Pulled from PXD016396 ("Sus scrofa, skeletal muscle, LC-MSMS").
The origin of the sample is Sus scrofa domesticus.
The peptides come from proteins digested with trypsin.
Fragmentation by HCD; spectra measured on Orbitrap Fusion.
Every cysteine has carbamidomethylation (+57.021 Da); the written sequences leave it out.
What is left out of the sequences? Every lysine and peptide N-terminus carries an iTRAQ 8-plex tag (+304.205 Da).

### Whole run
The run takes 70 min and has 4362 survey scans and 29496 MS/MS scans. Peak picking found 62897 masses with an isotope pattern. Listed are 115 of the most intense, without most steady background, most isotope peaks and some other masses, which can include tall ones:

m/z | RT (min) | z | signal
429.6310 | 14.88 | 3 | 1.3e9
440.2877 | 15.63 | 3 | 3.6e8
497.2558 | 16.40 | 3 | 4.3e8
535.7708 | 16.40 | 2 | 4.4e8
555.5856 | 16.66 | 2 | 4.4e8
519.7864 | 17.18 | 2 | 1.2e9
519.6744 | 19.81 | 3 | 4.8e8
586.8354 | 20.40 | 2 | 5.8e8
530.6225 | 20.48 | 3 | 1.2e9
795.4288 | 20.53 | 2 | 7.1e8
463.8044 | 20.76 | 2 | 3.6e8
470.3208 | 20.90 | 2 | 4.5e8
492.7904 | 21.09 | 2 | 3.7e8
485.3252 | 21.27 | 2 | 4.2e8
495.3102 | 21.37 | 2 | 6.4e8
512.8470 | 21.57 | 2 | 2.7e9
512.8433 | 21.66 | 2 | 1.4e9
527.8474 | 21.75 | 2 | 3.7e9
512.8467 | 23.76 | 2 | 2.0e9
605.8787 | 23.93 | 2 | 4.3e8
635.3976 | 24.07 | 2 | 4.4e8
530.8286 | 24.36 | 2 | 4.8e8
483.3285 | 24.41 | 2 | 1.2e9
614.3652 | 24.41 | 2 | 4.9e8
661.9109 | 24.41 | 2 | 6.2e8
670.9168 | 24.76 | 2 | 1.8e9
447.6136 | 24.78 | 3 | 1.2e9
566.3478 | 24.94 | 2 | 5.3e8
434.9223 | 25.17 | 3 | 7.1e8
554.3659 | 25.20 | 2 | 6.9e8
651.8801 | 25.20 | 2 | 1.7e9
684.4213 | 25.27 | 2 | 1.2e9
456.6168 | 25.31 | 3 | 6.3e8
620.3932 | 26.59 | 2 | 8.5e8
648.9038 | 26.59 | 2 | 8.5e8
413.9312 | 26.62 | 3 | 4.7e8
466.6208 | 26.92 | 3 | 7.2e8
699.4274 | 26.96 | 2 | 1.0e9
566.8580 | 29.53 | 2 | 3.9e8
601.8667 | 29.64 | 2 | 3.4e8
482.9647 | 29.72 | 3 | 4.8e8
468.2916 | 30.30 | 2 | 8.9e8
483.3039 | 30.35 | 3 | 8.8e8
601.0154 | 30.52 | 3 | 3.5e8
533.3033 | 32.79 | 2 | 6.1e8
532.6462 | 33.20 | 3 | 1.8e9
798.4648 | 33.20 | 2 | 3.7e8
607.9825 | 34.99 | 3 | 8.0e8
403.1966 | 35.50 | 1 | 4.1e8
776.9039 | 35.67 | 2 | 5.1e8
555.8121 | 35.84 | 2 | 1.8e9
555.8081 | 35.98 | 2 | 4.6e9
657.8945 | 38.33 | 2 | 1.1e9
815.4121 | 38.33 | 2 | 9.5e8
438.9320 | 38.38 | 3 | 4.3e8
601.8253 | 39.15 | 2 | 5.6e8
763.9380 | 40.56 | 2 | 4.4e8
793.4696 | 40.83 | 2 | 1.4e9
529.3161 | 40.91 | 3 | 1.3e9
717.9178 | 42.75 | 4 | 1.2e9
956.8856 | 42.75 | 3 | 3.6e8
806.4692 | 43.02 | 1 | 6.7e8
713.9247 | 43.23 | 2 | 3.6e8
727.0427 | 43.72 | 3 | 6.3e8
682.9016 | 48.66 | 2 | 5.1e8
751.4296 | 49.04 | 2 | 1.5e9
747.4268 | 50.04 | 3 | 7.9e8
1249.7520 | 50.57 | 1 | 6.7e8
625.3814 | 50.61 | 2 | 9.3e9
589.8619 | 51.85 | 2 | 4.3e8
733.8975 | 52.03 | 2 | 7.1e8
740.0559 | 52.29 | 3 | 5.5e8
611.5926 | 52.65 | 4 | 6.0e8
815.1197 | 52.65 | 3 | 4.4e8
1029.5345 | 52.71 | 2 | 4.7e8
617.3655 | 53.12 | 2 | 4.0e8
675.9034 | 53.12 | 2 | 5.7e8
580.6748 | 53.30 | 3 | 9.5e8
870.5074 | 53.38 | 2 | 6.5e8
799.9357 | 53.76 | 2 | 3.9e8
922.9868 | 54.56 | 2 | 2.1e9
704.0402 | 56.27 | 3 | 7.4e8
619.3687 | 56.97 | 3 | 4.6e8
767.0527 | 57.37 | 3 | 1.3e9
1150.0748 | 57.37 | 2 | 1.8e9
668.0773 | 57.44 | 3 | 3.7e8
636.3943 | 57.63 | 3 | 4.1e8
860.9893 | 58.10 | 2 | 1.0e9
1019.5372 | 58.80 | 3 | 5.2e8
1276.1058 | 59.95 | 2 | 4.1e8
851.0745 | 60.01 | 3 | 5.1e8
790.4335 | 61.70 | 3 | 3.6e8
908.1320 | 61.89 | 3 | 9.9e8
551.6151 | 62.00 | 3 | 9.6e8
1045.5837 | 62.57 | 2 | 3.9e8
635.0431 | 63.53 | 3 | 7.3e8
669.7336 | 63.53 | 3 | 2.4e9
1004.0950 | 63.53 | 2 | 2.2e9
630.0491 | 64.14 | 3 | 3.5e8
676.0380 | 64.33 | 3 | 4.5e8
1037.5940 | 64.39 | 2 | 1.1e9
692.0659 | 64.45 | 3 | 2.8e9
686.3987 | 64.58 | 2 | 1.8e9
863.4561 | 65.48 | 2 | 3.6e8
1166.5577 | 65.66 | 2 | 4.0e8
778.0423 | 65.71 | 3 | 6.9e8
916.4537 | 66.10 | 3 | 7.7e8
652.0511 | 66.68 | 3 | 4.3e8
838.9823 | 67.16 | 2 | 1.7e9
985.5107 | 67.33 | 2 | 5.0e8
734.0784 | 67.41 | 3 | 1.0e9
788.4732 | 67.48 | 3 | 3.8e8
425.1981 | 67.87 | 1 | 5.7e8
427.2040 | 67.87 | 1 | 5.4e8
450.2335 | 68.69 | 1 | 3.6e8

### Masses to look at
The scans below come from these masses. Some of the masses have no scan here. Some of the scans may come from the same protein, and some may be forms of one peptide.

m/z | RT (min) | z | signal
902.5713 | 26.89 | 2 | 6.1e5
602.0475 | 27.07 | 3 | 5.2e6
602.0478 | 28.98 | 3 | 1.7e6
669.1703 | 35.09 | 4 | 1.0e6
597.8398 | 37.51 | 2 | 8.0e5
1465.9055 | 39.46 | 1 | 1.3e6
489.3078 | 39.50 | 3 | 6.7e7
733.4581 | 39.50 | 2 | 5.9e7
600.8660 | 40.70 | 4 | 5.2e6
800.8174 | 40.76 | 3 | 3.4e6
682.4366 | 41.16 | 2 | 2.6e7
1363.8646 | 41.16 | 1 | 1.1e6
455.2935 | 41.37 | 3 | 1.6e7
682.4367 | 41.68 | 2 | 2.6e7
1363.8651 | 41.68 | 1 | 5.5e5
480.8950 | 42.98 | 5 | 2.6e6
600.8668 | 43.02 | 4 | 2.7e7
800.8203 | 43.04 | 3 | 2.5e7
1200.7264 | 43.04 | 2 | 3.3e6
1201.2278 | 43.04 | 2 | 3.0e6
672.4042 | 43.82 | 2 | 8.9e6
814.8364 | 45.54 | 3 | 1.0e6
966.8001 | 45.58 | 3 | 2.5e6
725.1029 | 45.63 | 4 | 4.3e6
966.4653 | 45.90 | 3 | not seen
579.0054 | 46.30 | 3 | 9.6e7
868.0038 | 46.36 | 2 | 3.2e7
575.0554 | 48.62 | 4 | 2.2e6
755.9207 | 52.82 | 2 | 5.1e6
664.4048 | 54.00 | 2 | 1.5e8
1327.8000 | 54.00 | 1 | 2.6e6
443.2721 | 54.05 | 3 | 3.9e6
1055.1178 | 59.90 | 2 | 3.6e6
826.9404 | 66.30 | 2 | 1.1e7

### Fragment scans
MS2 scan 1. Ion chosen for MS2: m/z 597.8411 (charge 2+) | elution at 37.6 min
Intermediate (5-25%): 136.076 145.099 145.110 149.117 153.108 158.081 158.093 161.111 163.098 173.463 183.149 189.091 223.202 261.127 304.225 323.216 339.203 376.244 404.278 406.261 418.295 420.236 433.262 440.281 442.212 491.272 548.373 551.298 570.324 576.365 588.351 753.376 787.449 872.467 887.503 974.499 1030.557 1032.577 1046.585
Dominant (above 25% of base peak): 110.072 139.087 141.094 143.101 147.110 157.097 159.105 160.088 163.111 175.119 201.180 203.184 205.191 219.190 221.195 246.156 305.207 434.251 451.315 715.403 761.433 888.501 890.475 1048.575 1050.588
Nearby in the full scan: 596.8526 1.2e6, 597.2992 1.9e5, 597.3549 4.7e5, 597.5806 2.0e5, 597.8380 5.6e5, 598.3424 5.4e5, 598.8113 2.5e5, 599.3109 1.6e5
Assigned peaks:
- y1 +R, 175.119
- y4 +QFT, 551.298
- y6 +PI, 761.433
- b1 +E, 434.251
- y1-NH3, 158.093
- a1, 406.261
Best hit: EPIQFTR (85%); else anything else (15%)
Protein: Titin (A0A480SN35)

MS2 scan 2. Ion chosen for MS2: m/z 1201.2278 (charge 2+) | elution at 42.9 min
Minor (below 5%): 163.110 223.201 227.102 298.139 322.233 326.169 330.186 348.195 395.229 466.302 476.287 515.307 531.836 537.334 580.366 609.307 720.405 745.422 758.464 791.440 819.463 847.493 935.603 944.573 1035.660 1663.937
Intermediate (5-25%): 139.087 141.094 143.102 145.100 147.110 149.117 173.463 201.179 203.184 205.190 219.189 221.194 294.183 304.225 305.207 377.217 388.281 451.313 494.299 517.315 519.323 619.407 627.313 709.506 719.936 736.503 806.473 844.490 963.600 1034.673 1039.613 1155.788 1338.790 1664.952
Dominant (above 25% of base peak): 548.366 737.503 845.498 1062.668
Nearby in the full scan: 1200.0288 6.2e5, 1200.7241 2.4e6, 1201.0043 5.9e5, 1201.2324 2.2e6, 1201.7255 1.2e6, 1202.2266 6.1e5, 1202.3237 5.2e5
Assigned peaks:
- y1 +K, 451.313
- y2 +P, 548.366
- y3 +A, 619.407
- y5 +PE, 845.498
- y6 +V, 944.573
- y10, 1338.790
- y13 +PEV, 1663.937
- b1 +K, 737.503
- b3 +PE, 963.600
- b4 +V, 1062.668
- b8-H2O++, 719.936
- a1, 709.506
- a3, 935.603
- a4, 1034.673
- internal PE, 227.102
- internal PEA, 298.139
- internal PEV, 326.169
- internal PPVT, 395.229
- y13 iso1, 1664.952
Best hit: KPEVPPVTVPEAPK picked at isotope +1 (99%)
Protein: Titin (A0A480SN35)

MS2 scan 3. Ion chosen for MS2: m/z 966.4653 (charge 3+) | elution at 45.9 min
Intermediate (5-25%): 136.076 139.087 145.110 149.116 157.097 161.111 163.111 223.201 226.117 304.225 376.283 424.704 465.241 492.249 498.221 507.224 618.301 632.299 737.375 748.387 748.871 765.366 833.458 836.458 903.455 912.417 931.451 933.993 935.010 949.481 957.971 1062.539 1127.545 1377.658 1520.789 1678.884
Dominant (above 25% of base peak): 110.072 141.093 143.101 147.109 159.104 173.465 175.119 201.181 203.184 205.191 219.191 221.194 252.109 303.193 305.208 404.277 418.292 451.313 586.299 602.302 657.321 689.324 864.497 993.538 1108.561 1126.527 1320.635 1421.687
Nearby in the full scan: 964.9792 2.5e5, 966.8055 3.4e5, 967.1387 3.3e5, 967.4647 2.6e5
Assigned peaks:
- y1 +R, 175.119
- y8, 864.497
- y9 +E, 993.538
- y10 +D, 1108.561
- y12 +PD, 1320.635
- y13 +T, 1421.687
- y14 +V, 1520.789
- b1 +C, 465.241
- b2 +H, 602.302
- b3 +Y, 765.366
- b4 +M(ox), 912.417
- b5++ +T, 507.224
- b6 +I, 1126.527
- b7++ +H, 632.299
- b8 +N, 1377.658
- b8++, 689.324
- b5-H2O++, 498.221
- b6-CH4SO, 1062.539
- a3, 737.375
- immonium H, 110.072
- immonium Y, 136.076
Best hit: CHYM(ox)TIHNVTPDDEGVYSVIAR (99%)
Protein: Titin (A0A480SN35)

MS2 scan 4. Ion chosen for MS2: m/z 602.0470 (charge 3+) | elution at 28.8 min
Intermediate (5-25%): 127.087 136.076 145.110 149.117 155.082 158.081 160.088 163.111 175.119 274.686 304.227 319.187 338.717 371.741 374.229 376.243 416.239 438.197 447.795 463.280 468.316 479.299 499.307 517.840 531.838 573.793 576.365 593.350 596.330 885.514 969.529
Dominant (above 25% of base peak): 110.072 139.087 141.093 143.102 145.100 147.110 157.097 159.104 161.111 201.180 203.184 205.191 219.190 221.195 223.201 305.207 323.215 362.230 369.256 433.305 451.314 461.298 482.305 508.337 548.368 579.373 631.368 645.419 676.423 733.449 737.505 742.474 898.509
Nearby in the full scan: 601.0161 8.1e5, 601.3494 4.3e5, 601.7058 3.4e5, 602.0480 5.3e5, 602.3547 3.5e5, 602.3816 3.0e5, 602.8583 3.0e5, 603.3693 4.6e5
Assigned peaks:
- y1 +K, 451.314
- y2 +P, 548.368
- y2++, 274.686
- y3 +P, 645.419
- y3++, 323.215
- y4 +P, 742.474
- y4++, 371.741
- b1 +K, 737.505
- b1++, 369.256
- b3++ +PE, 482.305
- b4++ +V, 531.838
- y1-H2O, 433.305
- whole tag, 305.207
Best hit: KPEVPPPK (99%)
Protein: Titin (A0A480SN35)

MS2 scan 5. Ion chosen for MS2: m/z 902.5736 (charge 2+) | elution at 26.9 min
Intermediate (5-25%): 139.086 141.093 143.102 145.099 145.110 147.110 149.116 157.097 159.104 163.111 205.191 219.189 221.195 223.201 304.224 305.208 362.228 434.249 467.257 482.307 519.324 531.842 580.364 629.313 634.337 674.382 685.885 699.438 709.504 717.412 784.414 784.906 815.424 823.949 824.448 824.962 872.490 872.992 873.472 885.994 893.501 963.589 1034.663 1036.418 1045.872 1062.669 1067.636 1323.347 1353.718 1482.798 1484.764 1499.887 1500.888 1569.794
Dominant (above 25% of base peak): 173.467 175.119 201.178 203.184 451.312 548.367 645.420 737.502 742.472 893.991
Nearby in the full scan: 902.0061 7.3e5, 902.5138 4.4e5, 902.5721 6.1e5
Same neutral mass as scan 4, in a different charge state, but 2 min earlier. The peaks in common include scan 4's b1, b4++, y1, y2, y3 and y4.
Assigned peaks:
- y1 +K, 451.312
- y2 +P, 548.367
- y3 +P, 645.420
- y4 +P, 742.472
- y7 +PEV, 1067.636
- b1 +K, 737.502
- b3 +PE, 963.589
- b4 +V, 1062.669
- b4++, 531.842
- b5++ +P, 580.364
- a1, 709.504
- whole tag, 305.208
Best hit: KPEVPPPK (95%)
Protein: Titin (A0A480SN35)

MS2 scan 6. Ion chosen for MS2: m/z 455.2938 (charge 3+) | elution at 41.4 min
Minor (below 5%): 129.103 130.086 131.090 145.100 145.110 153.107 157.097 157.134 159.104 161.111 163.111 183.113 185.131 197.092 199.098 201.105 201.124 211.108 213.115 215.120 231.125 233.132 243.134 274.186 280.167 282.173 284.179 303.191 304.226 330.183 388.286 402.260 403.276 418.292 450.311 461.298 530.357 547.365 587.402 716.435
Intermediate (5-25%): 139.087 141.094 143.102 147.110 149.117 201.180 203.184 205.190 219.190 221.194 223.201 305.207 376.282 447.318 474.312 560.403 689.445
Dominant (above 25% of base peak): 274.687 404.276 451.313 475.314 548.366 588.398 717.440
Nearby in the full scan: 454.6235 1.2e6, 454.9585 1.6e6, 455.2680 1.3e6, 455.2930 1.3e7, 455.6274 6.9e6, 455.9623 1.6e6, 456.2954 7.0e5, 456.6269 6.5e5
Assigned peaks:
- y1 +K, 451.313
- y2 +P, 548.366
- y2++, 274.687
- b1 +V, 404.276
- b2 +A, 475.314
- b3 +I, 588.398
- b4 +E, 717.440
- y2-H2O, 530.357
- a1, 376.282
- a2, 447.318
- a3, 560.403
- a4, 689.445
- internal IE, 243.134
- whole tag, 305.207
Best hit: VAIEVPK (95%)
Protein: Titin (A0A480SN35)

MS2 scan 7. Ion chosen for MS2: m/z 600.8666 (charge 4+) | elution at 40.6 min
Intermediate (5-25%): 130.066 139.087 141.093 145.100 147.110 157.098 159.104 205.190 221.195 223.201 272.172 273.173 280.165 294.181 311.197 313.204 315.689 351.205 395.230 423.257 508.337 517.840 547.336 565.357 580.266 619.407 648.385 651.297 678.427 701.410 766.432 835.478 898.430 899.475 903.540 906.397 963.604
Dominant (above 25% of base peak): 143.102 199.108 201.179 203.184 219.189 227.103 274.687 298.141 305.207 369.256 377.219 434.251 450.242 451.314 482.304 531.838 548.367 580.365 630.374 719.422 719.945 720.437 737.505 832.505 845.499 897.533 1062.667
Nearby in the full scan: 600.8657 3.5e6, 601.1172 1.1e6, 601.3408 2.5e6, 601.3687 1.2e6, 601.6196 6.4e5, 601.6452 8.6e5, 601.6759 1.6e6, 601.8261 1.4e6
Assigned peaks:
- y1 +K, 451.314
- y2 +P, 548.367
- y2++, 274.687
- y3 +A, 619.407
- y5 +PE, 845.499
- y5++, 423.257
- y11++, 719.422
- b1 +K, 737.505
- b1++, 369.256
- b3 +PE, 963.604
- b3++, 482.304
- b4 +V, 1062.667
- b4++, 531.838
- b5++ +P, 580.365
- b7++ +PV, 678.427
- b8-H2O++, 719.945
- b8-NH3++, 720.437
- internal PE-CO, 199.108
- internal PE, 227.103
- internal VPP, 294.181
- whole tag, 305.207
Best hit: KPEVPPVTVPEAPK (99%)
Protein: Titin (A0A480SN35)

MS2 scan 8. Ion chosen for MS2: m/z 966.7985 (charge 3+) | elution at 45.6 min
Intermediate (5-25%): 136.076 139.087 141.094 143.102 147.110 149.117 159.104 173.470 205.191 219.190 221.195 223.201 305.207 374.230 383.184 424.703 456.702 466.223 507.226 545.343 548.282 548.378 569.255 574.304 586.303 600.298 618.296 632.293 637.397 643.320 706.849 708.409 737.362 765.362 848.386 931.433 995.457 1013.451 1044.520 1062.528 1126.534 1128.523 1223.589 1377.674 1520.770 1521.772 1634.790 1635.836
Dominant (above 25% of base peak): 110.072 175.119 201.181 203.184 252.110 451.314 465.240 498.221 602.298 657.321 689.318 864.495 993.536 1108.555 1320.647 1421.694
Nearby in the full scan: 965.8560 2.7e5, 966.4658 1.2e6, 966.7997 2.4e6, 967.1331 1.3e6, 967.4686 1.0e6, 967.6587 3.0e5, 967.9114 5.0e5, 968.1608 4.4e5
Assigned peaks:
- y1 +R, 175.119
- y5, 545.343
- y6 +Y, 708.409
- y8 +GV, 864.495
- y9 +E, 993.536
- y10 +D, 1108.555
- y11 +D, 1223.589
- y12 +P, 1320.647
- y13 +T, 1421.694
- y14 +V, 1520.770
- y15 +N, 1634.790
- b1 +C, 465.240
- b2 +H, 602.298
- b3 +Y, 765.362
- b3++, 383.184
- b4++ +M(ox), 456.702
- b5 +T, 1013.451
- b5++, 507.226
- b6 +I, 1126.534
- b7++ +H, 632.293
- b8++ +N, 689.318
- b5-H2O, 995.457
- b5-H2O++, 498.221
- b6-CH4SO, 1062.528
- a2, 574.304
- a3, 737.362
- internal HN, 252.110
- immonium H, 110.072
- immonium Y, 136.076
- y14 iso1, 1521.772
Best hit: CHYM(ox)TIHNVTPDDEGVYSVIAR picked at isotope +1 (99%)
Protein: Titin (A0A480SN35)

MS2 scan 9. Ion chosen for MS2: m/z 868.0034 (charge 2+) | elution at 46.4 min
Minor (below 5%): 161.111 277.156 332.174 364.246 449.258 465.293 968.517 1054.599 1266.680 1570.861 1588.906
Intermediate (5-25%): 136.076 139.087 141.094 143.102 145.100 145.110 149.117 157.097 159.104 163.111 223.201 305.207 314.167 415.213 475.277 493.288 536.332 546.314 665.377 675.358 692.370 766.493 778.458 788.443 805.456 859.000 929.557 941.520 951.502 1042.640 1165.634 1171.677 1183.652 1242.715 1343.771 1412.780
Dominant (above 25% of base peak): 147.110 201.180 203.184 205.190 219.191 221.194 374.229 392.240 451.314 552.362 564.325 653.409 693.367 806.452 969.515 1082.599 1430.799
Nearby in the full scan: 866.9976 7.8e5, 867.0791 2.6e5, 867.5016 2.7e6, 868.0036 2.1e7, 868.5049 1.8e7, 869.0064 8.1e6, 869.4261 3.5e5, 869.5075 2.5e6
Assigned peaks:
- y1 +K, 451.314
- y2 +T, 552.362
- y3 +T, 653.409
- y4 +L, 766.493
- y5 +Y, 929.557
- y6 +L, 1042.640
- y7 +E, 1171.677
- y8 +A, 1242.715
- y9 +T, 1343.771
- b1 +S, 392.240
- b2 +T, 493.288
- b3 +A, 564.325
- b4 +E, 693.367
- b5 +L, 806.452
- b6 +Y, 969.515
- b7 +L, 1082.599
- b8 +T, 1183.652
- b2-H2O, 475.277
- b3-H2O, 546.314
- b4-H2O, 675.358
- b5-H2O, 788.443
- b6-H2O, 951.502
- b8-H2O, 1165.634
- b9-H2O, 1266.680
- a1, 364.246
- a2, 465.293
- a3, 536.332
- a4, 665.377
- a5, 778.458
- a6, 941.520
- a7, 1054.599
- parent-H2O++, 859.000
- internal AEL, 314.167
- internal TAEL, 415.213
- immonium Y, 136.076
Best hit: STAELYLTTK (99%)
Protein: Titin (A0A480SN35)

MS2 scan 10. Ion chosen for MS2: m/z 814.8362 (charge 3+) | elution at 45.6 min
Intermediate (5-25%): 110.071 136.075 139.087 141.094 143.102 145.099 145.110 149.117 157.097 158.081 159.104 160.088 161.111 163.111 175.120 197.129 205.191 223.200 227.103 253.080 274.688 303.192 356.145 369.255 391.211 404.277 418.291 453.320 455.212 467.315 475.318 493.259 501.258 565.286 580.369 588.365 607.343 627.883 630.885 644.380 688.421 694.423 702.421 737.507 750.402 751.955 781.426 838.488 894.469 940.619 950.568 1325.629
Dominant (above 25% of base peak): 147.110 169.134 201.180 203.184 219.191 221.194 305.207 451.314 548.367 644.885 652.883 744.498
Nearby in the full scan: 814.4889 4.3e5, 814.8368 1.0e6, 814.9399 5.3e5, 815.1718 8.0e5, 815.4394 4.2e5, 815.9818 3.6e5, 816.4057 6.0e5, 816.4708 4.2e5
Assigned peaks:
- y1 +K, 451.314
- y2 +P, 548.367
- y2++, 274.688
- y4 +PV, 744.498
- y6 +PV, 940.619
- b1 +K, 737.507
- b1++, 369.255
- b3++ +PV, 467.315
- b5++ +P(ox)E, 588.365
- b6++ +E, 652.883
- b7++ +V, 702.421
- b8++ +V, 751.955
- b6-NH3++, 644.380
Best hit: KPVP(ox)EEVVPVPVPK (40%); else KP(ox)VPEEVVPVPVPK (30%); else anything else (30%)
Protein: Titin (A0A480SN35), if the peptide is right

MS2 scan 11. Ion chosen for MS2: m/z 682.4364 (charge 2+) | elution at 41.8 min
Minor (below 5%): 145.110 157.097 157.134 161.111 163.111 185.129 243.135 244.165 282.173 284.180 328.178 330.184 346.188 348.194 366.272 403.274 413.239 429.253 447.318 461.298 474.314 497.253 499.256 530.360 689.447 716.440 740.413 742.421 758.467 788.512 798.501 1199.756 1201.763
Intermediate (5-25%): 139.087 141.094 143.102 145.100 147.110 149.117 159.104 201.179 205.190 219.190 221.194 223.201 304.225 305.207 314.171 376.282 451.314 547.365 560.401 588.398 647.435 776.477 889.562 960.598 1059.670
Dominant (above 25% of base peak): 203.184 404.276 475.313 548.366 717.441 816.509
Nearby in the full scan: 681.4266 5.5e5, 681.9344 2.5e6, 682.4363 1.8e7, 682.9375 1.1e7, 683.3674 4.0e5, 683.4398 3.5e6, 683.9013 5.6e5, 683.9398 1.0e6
Same neutral mass as scan 6, at another charge and at about the same time. Shared peaks include scan 6's b1, b2, b3, b4, y1 and y2.
Assigned peaks:
- y1 +K, 451.314
- y2 +P, 548.366
- y3 +V, 647.435
- y4 +E, 776.477
- y5 +I, 889.562
- y6 +A, 960.598
- b1 +V, 404.276
- b2 +A, 475.313
- b3 +I, 588.398
- b4 +E, 717.441
- b5 +V, 816.509
- y2-H2O, 530.360
- y4-H2O, 758.467
- b5-H2O, 798.501
- a1, 376.282
- a2, 447.318
- a3, 560.401
- a4, 689.447
- a5, 788.512
- internal AIE, 314.171
- internal AIEV, 413.239
Best hit: VAIEVPK (99%)
Protein: Titin (A0A480SN35)

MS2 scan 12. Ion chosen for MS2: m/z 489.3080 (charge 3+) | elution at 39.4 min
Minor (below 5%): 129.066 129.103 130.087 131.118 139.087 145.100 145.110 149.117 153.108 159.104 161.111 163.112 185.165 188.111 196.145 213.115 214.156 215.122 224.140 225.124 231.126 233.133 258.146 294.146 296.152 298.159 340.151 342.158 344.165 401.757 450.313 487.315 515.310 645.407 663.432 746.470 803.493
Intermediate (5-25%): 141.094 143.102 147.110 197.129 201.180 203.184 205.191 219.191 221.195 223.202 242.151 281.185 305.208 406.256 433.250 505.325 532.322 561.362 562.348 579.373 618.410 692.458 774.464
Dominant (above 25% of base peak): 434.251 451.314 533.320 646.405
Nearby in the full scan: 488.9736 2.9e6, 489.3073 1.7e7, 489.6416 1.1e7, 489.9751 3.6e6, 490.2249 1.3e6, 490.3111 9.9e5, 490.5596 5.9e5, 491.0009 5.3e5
Assigned peaks:
- y1 +K, 451.314
- y2 +Q, 579.373
- y3 +I, 692.458
- b1 +E, 434.251
- b2 +V, 533.320
- b3 +I, 646.405
- b4 +Q, 774.464
- y2-H2O, 561.362
- y2-NH3, 562.348
- y4-NH3, 803.493
- b2-H2O, 515.310
- a1, 406.256
- a2, 505.325
- a3, 618.410
- a4, 746.470
- internal IQ-CO, 214.156
- internal IQ, 242.151
Best hit: EVIQIQK (95%)
Protein: Titin (A0A480SN35)

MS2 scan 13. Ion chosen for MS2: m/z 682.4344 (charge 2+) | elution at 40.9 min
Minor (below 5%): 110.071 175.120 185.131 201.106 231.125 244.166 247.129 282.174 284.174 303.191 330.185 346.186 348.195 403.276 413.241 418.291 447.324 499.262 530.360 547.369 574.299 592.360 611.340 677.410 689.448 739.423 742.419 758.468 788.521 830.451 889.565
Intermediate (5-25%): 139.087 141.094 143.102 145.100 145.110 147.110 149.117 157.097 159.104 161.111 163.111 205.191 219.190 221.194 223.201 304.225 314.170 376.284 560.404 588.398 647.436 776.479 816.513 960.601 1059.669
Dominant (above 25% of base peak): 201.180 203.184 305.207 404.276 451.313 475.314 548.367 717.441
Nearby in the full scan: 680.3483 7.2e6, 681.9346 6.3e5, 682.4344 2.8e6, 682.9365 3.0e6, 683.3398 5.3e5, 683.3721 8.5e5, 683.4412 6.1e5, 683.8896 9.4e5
The same precursor as scan 11. Recurring here: scan 11's b4, b5, y1, y2, y3, y4, y5 and y6.
Assigned peaks:
- y1 +K, 451.313
- y2 +P, 548.367
- y3 +V, 647.436
- y4 +E, 776.479
- y5 +I, 889.565
- y6 +A, 960.601
- b1 +V, 404.276
- b2 +A, 475.314
- b3 +I, 588.398
- b4 +E, 717.441
- b5 +V, 816.513
- y2-H2O, 530.360
- y4-H2O, 758.468
- a1, 376.284
- a2, 447.324
- a3, 560.404
- a4, 689.448
- internal AIE, 314.170
- internal AIEV, 413.241
Best hit: VAIEVPK (99%)
Protein: Titin (A0A480SN35)

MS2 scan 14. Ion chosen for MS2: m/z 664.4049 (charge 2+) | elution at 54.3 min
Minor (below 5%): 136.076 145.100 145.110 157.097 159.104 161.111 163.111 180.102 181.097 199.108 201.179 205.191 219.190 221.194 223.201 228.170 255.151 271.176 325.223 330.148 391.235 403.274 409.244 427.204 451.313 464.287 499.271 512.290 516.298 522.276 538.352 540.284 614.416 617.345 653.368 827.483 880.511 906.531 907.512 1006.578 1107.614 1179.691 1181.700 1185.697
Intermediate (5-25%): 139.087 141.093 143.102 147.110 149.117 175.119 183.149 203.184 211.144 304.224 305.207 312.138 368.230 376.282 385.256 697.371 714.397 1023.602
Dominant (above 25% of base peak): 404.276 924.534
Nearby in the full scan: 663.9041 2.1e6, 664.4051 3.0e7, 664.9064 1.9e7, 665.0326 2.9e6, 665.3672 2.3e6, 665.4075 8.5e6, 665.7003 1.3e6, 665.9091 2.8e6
Assigned peaks:
- y1 +R, 175.119
- y3 +PI, 385.256
- y4 +M, 516.298
- y5 +T, 617.345
- y6 +P, 714.397
- y7 +I, 827.483
- y8 +P, 924.534
- b3 +VPI, 614.416
- y2-NH3, 271.176
- y3-NH3, 368.230
- y4-NH3, 499.271
- y6-NH3, 697.371
- y8-H2O, 906.531
- y8-NH3, 907.512
- internal PT-H2O, 181.097
- internal PI-CO, 183.149
- internal PT, 199.108
- internal PI, 211.144
- internal PTM-H2O, 312.138
- internal PTM, 330.148
- internal PIPT, 409.244
- internal PTMP, 427.204
- internal PIPTM, 540.284
Best hit: VPIPTMPIR (99%)
Protein: Titin (A0A480SN35)

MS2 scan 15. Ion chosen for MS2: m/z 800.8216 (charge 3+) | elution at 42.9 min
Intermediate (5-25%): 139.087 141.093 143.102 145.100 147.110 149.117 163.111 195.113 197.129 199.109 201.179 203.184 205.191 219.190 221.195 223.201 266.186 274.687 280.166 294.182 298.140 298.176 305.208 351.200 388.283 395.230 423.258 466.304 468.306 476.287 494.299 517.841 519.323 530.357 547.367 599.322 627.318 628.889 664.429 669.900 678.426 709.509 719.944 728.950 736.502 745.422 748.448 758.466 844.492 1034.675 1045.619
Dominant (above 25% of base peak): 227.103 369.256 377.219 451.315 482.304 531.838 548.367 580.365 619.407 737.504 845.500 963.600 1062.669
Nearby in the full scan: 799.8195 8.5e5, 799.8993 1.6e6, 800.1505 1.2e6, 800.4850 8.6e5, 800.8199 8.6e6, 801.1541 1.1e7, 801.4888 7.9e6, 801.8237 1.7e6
The same neutral mass as scan 7, at another charge, but 2 min later. Shared peaks include scan 7's b5++, b7++, y1, y2, y2++, y3, y5 and y5++.
Assigned peaks:
- y1 +K, 451.315
- y2 +P, 548.367
- y2++, 274.687
- y3 +A, 619.407
- y4 +E, 748.448
- y5 +P, 845.500
- y5++, 423.258
- y7 +TV, 1045.619
- y10++ +PPV, 669.900
- b1 +K, 737.504
- b1++, 369.256
- b3 +PE, 963.600
- b3++, 482.304
- b4 +V, 1062.669
- b4++, 531.838
- b5++ +P, 580.365
- b6++ +P, 628.889
- b7++ +V, 678.426
- b8++ +T, 728.950
- y2-H2O, 530.357
- b8-H2O++, 719.944
- a1, 709.509
- a4, 1034.675
- internal PP, 195.113
- internal VP, 197.129
- internal PE-CO, 199.109
- internal PE, 227.103
- internal PVT-H2O, 280.166
- internal VPP, 294.182
- internal PEA, 298.140
- internal PVT, 298.176
Best hit: KPEVPPVTVPEAPK (99%)
Protein: Titin (A0A480SN35)

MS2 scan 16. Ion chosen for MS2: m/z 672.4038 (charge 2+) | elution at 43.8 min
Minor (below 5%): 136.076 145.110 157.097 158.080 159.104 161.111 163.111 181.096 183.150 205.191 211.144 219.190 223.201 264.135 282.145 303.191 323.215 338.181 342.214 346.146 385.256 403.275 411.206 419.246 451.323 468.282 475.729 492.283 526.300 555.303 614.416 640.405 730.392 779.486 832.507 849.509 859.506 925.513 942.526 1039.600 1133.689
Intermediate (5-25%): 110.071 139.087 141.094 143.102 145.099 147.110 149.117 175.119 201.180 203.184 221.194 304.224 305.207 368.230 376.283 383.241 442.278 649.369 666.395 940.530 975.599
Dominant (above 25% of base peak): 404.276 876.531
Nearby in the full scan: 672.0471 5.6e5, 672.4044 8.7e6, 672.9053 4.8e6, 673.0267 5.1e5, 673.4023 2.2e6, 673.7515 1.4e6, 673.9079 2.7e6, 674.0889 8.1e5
Compared with scan 14, the neutral mass is about 16.00 Da heavier. Shared peaks include that scan's b3, y1 and y3. Moved by the same mass: that scan's y6 to 730.392, y8 to 940.530.
Assigned peaks:
- y1 +R, 175.119
- y3 +PI, 385.256
- y6 +PTM(ox), 730.392
- y8 +PI, 940.530
- b3 +VPI, 614.416
- y3-NH3, 368.230
- y6-CH4SO, 666.395
- y8-CH4SO, 876.531
- a1, 376.283
- parent-CH4SO++, 640.405
- internal PTM(ox), 346.146
Best hit: VPIPTM(ox)PIR (98%)
Protein: Titin (A0A480SN35)

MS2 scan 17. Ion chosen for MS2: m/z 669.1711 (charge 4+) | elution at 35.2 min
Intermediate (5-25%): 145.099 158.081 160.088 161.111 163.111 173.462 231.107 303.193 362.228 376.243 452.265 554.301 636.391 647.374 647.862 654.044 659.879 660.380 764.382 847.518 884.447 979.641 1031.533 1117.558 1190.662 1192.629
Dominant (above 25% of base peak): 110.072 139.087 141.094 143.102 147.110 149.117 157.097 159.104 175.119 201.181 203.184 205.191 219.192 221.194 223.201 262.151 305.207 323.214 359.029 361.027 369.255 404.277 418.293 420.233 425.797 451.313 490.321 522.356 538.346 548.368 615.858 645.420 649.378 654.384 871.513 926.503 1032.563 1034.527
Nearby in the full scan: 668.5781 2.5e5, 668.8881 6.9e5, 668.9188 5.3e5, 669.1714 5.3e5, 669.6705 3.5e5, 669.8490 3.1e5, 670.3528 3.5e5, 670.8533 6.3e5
Assigned peaks:
- y1 +K, 451.313
- y2 +P, 548.368
- y3 +P, 645.420
- y3++, 323.214
- y5 +PE, 871.513
- y10++, 847.518
- b1++ +K, 369.255
- b2++ +I, 425.797
- b3 +E, 979.641
- b3++, 490.321
Best hit: KIEPPPKVPEPPK picked at isotope +1 (99%)
Protein: Titin (A0A480SN35)

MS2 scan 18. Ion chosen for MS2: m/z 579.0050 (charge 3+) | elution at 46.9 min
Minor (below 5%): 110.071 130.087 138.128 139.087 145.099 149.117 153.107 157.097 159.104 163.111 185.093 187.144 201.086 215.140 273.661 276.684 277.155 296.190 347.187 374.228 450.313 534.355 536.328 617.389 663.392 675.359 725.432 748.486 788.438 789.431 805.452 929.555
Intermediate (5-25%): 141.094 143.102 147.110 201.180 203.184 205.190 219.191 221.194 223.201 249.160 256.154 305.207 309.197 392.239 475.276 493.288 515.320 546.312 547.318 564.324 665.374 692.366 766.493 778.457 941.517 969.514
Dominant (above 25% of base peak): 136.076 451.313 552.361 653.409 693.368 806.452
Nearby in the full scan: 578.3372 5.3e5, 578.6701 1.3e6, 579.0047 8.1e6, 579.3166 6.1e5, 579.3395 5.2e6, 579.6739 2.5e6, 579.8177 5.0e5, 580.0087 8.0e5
The same neutral mass as scan 9, in a different charge state and at about the same time. Recurring here: scan 9's b4, b5, b6, y1, y2, y3, y4 and y5.
Assigned peaks:
- y1 +K, 451.313
- y2 +T, 552.361
- y2++, 276.684
- y3 +T, 653.409
- y4 +L, 766.493
- y5 +Y, 929.555
- b1 +S, 392.239
- b2 +T, 493.288
- b3 +A, 564.324
- b4 +E, 693.368
- b5 +L, 806.452
- b6 +Y, 969.514
- y2-H2O, 534.355
- y4-H2O, 748.486
- b2-H2O, 475.276
- b3-H2O, 546.312
- b4-H2O, 675.359
- b5-H2O, 788.438
- a3, 536.328
- a4, 665.374
- a5, 778.457
- a6, 941.517
- internal AE, 201.086
- internal LY-CO, 249.160
- internal LY, 277.155
- immonium Y, 136.076
Best hit: STAELYLTTK (99%)
Protein: Titin (A0A480SN35)

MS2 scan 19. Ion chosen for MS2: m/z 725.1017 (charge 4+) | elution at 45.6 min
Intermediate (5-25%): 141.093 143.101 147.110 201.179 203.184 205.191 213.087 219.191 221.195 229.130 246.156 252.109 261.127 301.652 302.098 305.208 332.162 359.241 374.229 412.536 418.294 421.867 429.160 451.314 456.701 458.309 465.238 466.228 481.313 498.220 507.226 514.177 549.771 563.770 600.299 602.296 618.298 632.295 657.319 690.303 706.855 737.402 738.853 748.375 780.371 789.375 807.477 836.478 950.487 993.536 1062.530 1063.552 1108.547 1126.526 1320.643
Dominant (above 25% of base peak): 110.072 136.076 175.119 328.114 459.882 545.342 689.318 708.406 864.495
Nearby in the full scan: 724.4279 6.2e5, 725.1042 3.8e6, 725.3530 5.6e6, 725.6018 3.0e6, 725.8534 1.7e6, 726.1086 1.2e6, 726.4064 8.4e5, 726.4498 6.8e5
Same neutral mass as scan 3, in a different charge state and at about the same time. Shared peaks include scan 3's b6, b7++, b8++, y1, y8, y9, y10 and y12.
Assigned peaks:
- y1 +R, 175.119
- y2 +A, 246.156
- y3 +I, 359.241
- y4 +V, 458.309
- y5 +S, 545.342
- y6 +Y, 708.406
- y7 +V, 807.477
- y8 +G, 864.495
- y9 +E, 993.536
- y10 +D, 1108.547
- y12 +PD, 1320.643
- b1 +C, 465.238
- b2 +H, 602.296
- b2++, 301.652
- b4++ +YM(ox), 456.701
- b5++ +T, 507.226
- b6 +I, 1126.526
- b6++, 563.770
- b7++ +H, 632.295
- b7+++, 421.867
- b8++ +N, 689.318
- b8+++, 459.882
- b9++ +V, 738.853
- b10++ +T, 789.375
- y2-NH3, 229.130
- b5-H2O++, 498.220
- b6-CH4SO, 1062.530
- b10-H2O++, 780.371
- internal PD, 213.087
- internal HN, 252.109
- internal DEG, 302.098
- internal PDD, 328.114
- internal TPDD, 429.160
- internal PDDEG, 514.177
- immonium H, 110.072
- immonium Y, 136.076
Best hit: CHYM(ox)TIHNVTPDDEGVYSVIAR (99%)
Protein: Titin (A0A480SN35)

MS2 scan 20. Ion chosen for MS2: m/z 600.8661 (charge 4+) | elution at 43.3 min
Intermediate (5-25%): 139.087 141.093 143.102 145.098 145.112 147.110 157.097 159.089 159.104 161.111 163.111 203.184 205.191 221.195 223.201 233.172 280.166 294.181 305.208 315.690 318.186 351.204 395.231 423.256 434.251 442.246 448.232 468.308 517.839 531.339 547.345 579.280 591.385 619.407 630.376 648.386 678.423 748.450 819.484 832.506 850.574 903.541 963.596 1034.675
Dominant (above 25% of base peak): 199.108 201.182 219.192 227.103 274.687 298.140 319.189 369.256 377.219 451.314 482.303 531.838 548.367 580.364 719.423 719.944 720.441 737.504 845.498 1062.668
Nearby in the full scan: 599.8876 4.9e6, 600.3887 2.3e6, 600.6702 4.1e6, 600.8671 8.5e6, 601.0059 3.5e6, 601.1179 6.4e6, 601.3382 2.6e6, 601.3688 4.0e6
The same precursor as scan 7, but 3 min later. The peaks in common include scan 7's b7++, y1, y2, y2++, y3, y5, y5++ and y11++.
Assigned peaks:
- y1 +K, 451.314
- y2 +P, 548.367
- y2++, 274.687
- y3 +A, 619.407
- y4 +E, 748.450
- y5 +P, 845.498
- y5++, 423.256
- y11++, 719.423
- b1 +K, 737.504
- b1++, 369.256
- b3 +PE, 963.596
- b3++, 482.303
- b4 +V, 1062.668
- b4++, 531.838
- b5++ +P, 580.364
- b7++ +PV, 678.423
- y2-NH3, 531.339
- b8-H2O++, 719.944
- b8-NH3++, 720.441
- a4, 1034.675
- internal PE-CO, 199.108
- internal PE, 227.103
- internal VPP, 294.181
- internal PEA, 298.140
- whole tag, 305.208
Best hit: KPEVPPVTVPEAPK (99%)
Protein: Titin (A0A480SN35)

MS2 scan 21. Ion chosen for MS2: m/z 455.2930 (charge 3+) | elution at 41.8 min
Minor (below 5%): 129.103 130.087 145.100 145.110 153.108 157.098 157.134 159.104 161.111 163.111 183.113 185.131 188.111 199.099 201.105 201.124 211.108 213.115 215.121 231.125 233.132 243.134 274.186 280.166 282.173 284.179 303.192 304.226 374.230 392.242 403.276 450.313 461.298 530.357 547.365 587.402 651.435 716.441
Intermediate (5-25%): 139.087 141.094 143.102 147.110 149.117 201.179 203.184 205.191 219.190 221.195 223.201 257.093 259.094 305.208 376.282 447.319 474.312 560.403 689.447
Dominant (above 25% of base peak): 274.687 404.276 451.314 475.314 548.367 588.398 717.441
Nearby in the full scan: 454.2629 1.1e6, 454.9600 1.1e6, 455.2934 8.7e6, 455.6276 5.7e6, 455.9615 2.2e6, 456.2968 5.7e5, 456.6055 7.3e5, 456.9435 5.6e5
Same neutral mass as scan 11, at another charge and at about the same time. Recurring here: that scan's b1, b2, b3, b4, y1 and y2.
Assigned peaks:
- y1 +K, 451.314
- y2 +P, 548.367
- y2++, 274.687
- b1 +V, 404.276
- b2 +A, 475.314
- b3 +I, 588.398
- b4 +E, 717.441
- y2-H2O, 530.357
- a1, 376.282
- a2, 447.319
- a3, 560.403
- a4, 689.447
- internal IE, 243.134
- whole tag, 305.208
Best hit: VAIEVPK (95%)
Protein: Titin (A0A480SN35)

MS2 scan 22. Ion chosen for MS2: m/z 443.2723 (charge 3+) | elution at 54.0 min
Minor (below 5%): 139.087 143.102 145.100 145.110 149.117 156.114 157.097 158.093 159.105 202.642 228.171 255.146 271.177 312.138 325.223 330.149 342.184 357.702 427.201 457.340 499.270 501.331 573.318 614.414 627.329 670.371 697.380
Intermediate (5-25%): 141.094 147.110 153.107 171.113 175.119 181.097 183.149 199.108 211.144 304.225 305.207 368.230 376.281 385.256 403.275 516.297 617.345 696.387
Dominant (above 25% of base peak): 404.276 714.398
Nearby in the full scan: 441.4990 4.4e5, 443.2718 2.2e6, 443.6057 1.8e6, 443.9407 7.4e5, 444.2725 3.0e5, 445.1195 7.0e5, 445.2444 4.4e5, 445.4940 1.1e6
The same neutral mass as scan 14, in a different charge state and at about the same time. The peaks in common include scan 14's b3, y1, y3, y4, y5 and y6.
Assigned peaks:
- y1 +R, 175.119
- y3 +PI, 385.256
- y4 +M, 516.297
- y5 +T, 617.345
- y6 +P, 714.398
- y6++, 357.702
- b2 +VP, 501.331
- b3 +I, 614.414
- y1-NH3, 158.093
- y2-NH3, 271.177
- y3-NH3, 368.230
- y4-NH3, 499.270
- y6-H2O, 696.387
- internal PT-CO, 171.113
- internal PT-H2O, 181.097
- internal PI-CO, 183.149
- internal PT, 199.108
- internal PI, 211.144
- internal PTM-H2O, 312.138
- internal PTM, 330.149
- internal MPI, 342.184
- internal PTMP, 427.201
Best hit: VPIPTMPIR (99%)
Protein: Titin (A0A480SN35)

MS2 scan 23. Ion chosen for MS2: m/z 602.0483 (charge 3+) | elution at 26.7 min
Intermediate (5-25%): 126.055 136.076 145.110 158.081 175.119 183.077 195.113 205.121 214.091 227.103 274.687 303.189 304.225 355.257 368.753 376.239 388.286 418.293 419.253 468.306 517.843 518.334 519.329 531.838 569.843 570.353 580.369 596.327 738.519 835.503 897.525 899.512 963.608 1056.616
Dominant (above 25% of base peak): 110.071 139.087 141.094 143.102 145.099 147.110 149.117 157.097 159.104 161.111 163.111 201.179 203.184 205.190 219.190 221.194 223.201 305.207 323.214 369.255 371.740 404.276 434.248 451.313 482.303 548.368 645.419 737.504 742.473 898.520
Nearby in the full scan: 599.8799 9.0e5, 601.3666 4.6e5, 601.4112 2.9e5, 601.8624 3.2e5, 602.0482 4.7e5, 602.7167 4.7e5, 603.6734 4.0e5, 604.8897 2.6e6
Same precursor as scan 4, but 2 min earlier. The peaks in common include that scan's b4++, y1, y2, y2++, y3, y3++, y4 and y4++.
Assigned peaks:
- y1 +K, 451.313
- y2 +P, 548.368
- y2++, 274.687
- y3 +P, 645.419
- y3++, 323.214
- y4 +P, 742.473
- y4++, 371.740
- b1 +K, 737.504
- b1++, 369.255
- b3 +PE, 963.608
- b3++, 482.303
- b4++ +V, 531.838
- b5++ +P, 580.369
Best hit: KPEVPPPK (99%)
Protein: Titin (A0A480SN35)

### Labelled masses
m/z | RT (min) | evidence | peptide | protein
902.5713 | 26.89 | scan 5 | KPEVPPPK | Titin (A0A480SN35)
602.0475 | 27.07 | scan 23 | KPEVPPPK | Titin (A0A480SN35)
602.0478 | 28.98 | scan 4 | KPEVPPPK | Titin (A0A480SN35)
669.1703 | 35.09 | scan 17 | KIEPPPKVPEPPK picked at isotope +1 | Titin (A0A480SN35)
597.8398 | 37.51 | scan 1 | EPIQFTR | Titin (A0A480SN35)
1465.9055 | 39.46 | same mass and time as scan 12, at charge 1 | EVIQIQK | Titin (A0A480SN35)
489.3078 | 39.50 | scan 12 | EVIQIQK | Titin (A0A480SN35)
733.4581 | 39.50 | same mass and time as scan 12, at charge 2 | EVIQIQK | Titin (A0A480SN35)
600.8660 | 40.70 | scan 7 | KPEVPPVTVPEAPK | Titin (A0A480SN35)
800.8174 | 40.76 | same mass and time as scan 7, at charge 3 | KPEVPPVTVPEAPK | Titin (A0A480SN35)
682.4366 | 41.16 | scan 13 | VAIEVPK | Titin (A0A480SN35)
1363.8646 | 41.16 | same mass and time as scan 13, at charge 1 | VAIEVPK | Titin (A0A480SN35)
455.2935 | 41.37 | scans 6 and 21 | VAIEVPK | Titin (A0A480SN35)
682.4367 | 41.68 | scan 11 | VAIEVPK | Titin (A0A480SN35)
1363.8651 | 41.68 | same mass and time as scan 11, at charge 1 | VAIEVPK | Titin (A0A480SN35)
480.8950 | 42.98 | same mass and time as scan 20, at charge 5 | KPEVPPVTVPEAPK | Titin (A0A480SN35)
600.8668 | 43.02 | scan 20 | KPEVPPVTVPEAPK | Titin (A0A480SN35)
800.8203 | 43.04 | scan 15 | KPEVPPVTVPEAPK | Titin (A0A480SN35)
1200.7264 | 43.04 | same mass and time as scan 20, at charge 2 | KPEVPPVTVPEAPK | Titin (A0A480SN35)
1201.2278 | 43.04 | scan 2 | KPEVPPVTVPEAPK picked at isotope +1 | Titin (A0A480SN35)
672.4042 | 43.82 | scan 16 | VPIPTM(ox)PIR | Titin (A0A480SN35)
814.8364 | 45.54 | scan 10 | KPVP(ox)EEVVPVPVPK (only a guess) | Titin (A0A480SN35), if the peptide is right
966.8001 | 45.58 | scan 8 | CHYM(ox)TIHNVTPDDEGVYSVIAR picked at isotope +1 | Titin (A0A480SN35)
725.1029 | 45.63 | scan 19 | CHYM(ox)TIHNVTPDDEGVYSVIAR | Titin (A0A480SN35)
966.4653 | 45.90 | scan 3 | CHYM(ox)TIHNVTPDDEGVYSVIAR | Titin (A0A480SN35)
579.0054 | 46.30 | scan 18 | STAELYLTTK | Titin (A0A480SN35)
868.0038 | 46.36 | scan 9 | STAELYLTTK | Titin (A0A480SN35)
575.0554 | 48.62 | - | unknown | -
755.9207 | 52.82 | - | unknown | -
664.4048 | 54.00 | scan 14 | VPIPTMPIR | Titin (A0A480SN35)
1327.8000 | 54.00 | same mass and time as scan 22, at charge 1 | VPIPTMPIR | Titin (A0A480SN35)
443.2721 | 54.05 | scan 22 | VPIPTMPIR | Titin (A0A480SN35)
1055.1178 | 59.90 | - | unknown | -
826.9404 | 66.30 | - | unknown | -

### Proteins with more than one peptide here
- Scans 1, 2, 3, 4, 5, 6, 7, 8, 9, 11, 12, 13, 14, 15, 16, 17, 18, 19, 20, 21, 22 and 23: 9 peptides of Titin (A0A480SN35). These scans cover residues 4299-4305, 4354-4375, 4384-4393, 4409-4417, 4616-4622, 4750-4762, 5041-5047, 5402-5409 and 5430-5443 of its 28113 residues. Scan 10 may belong here too.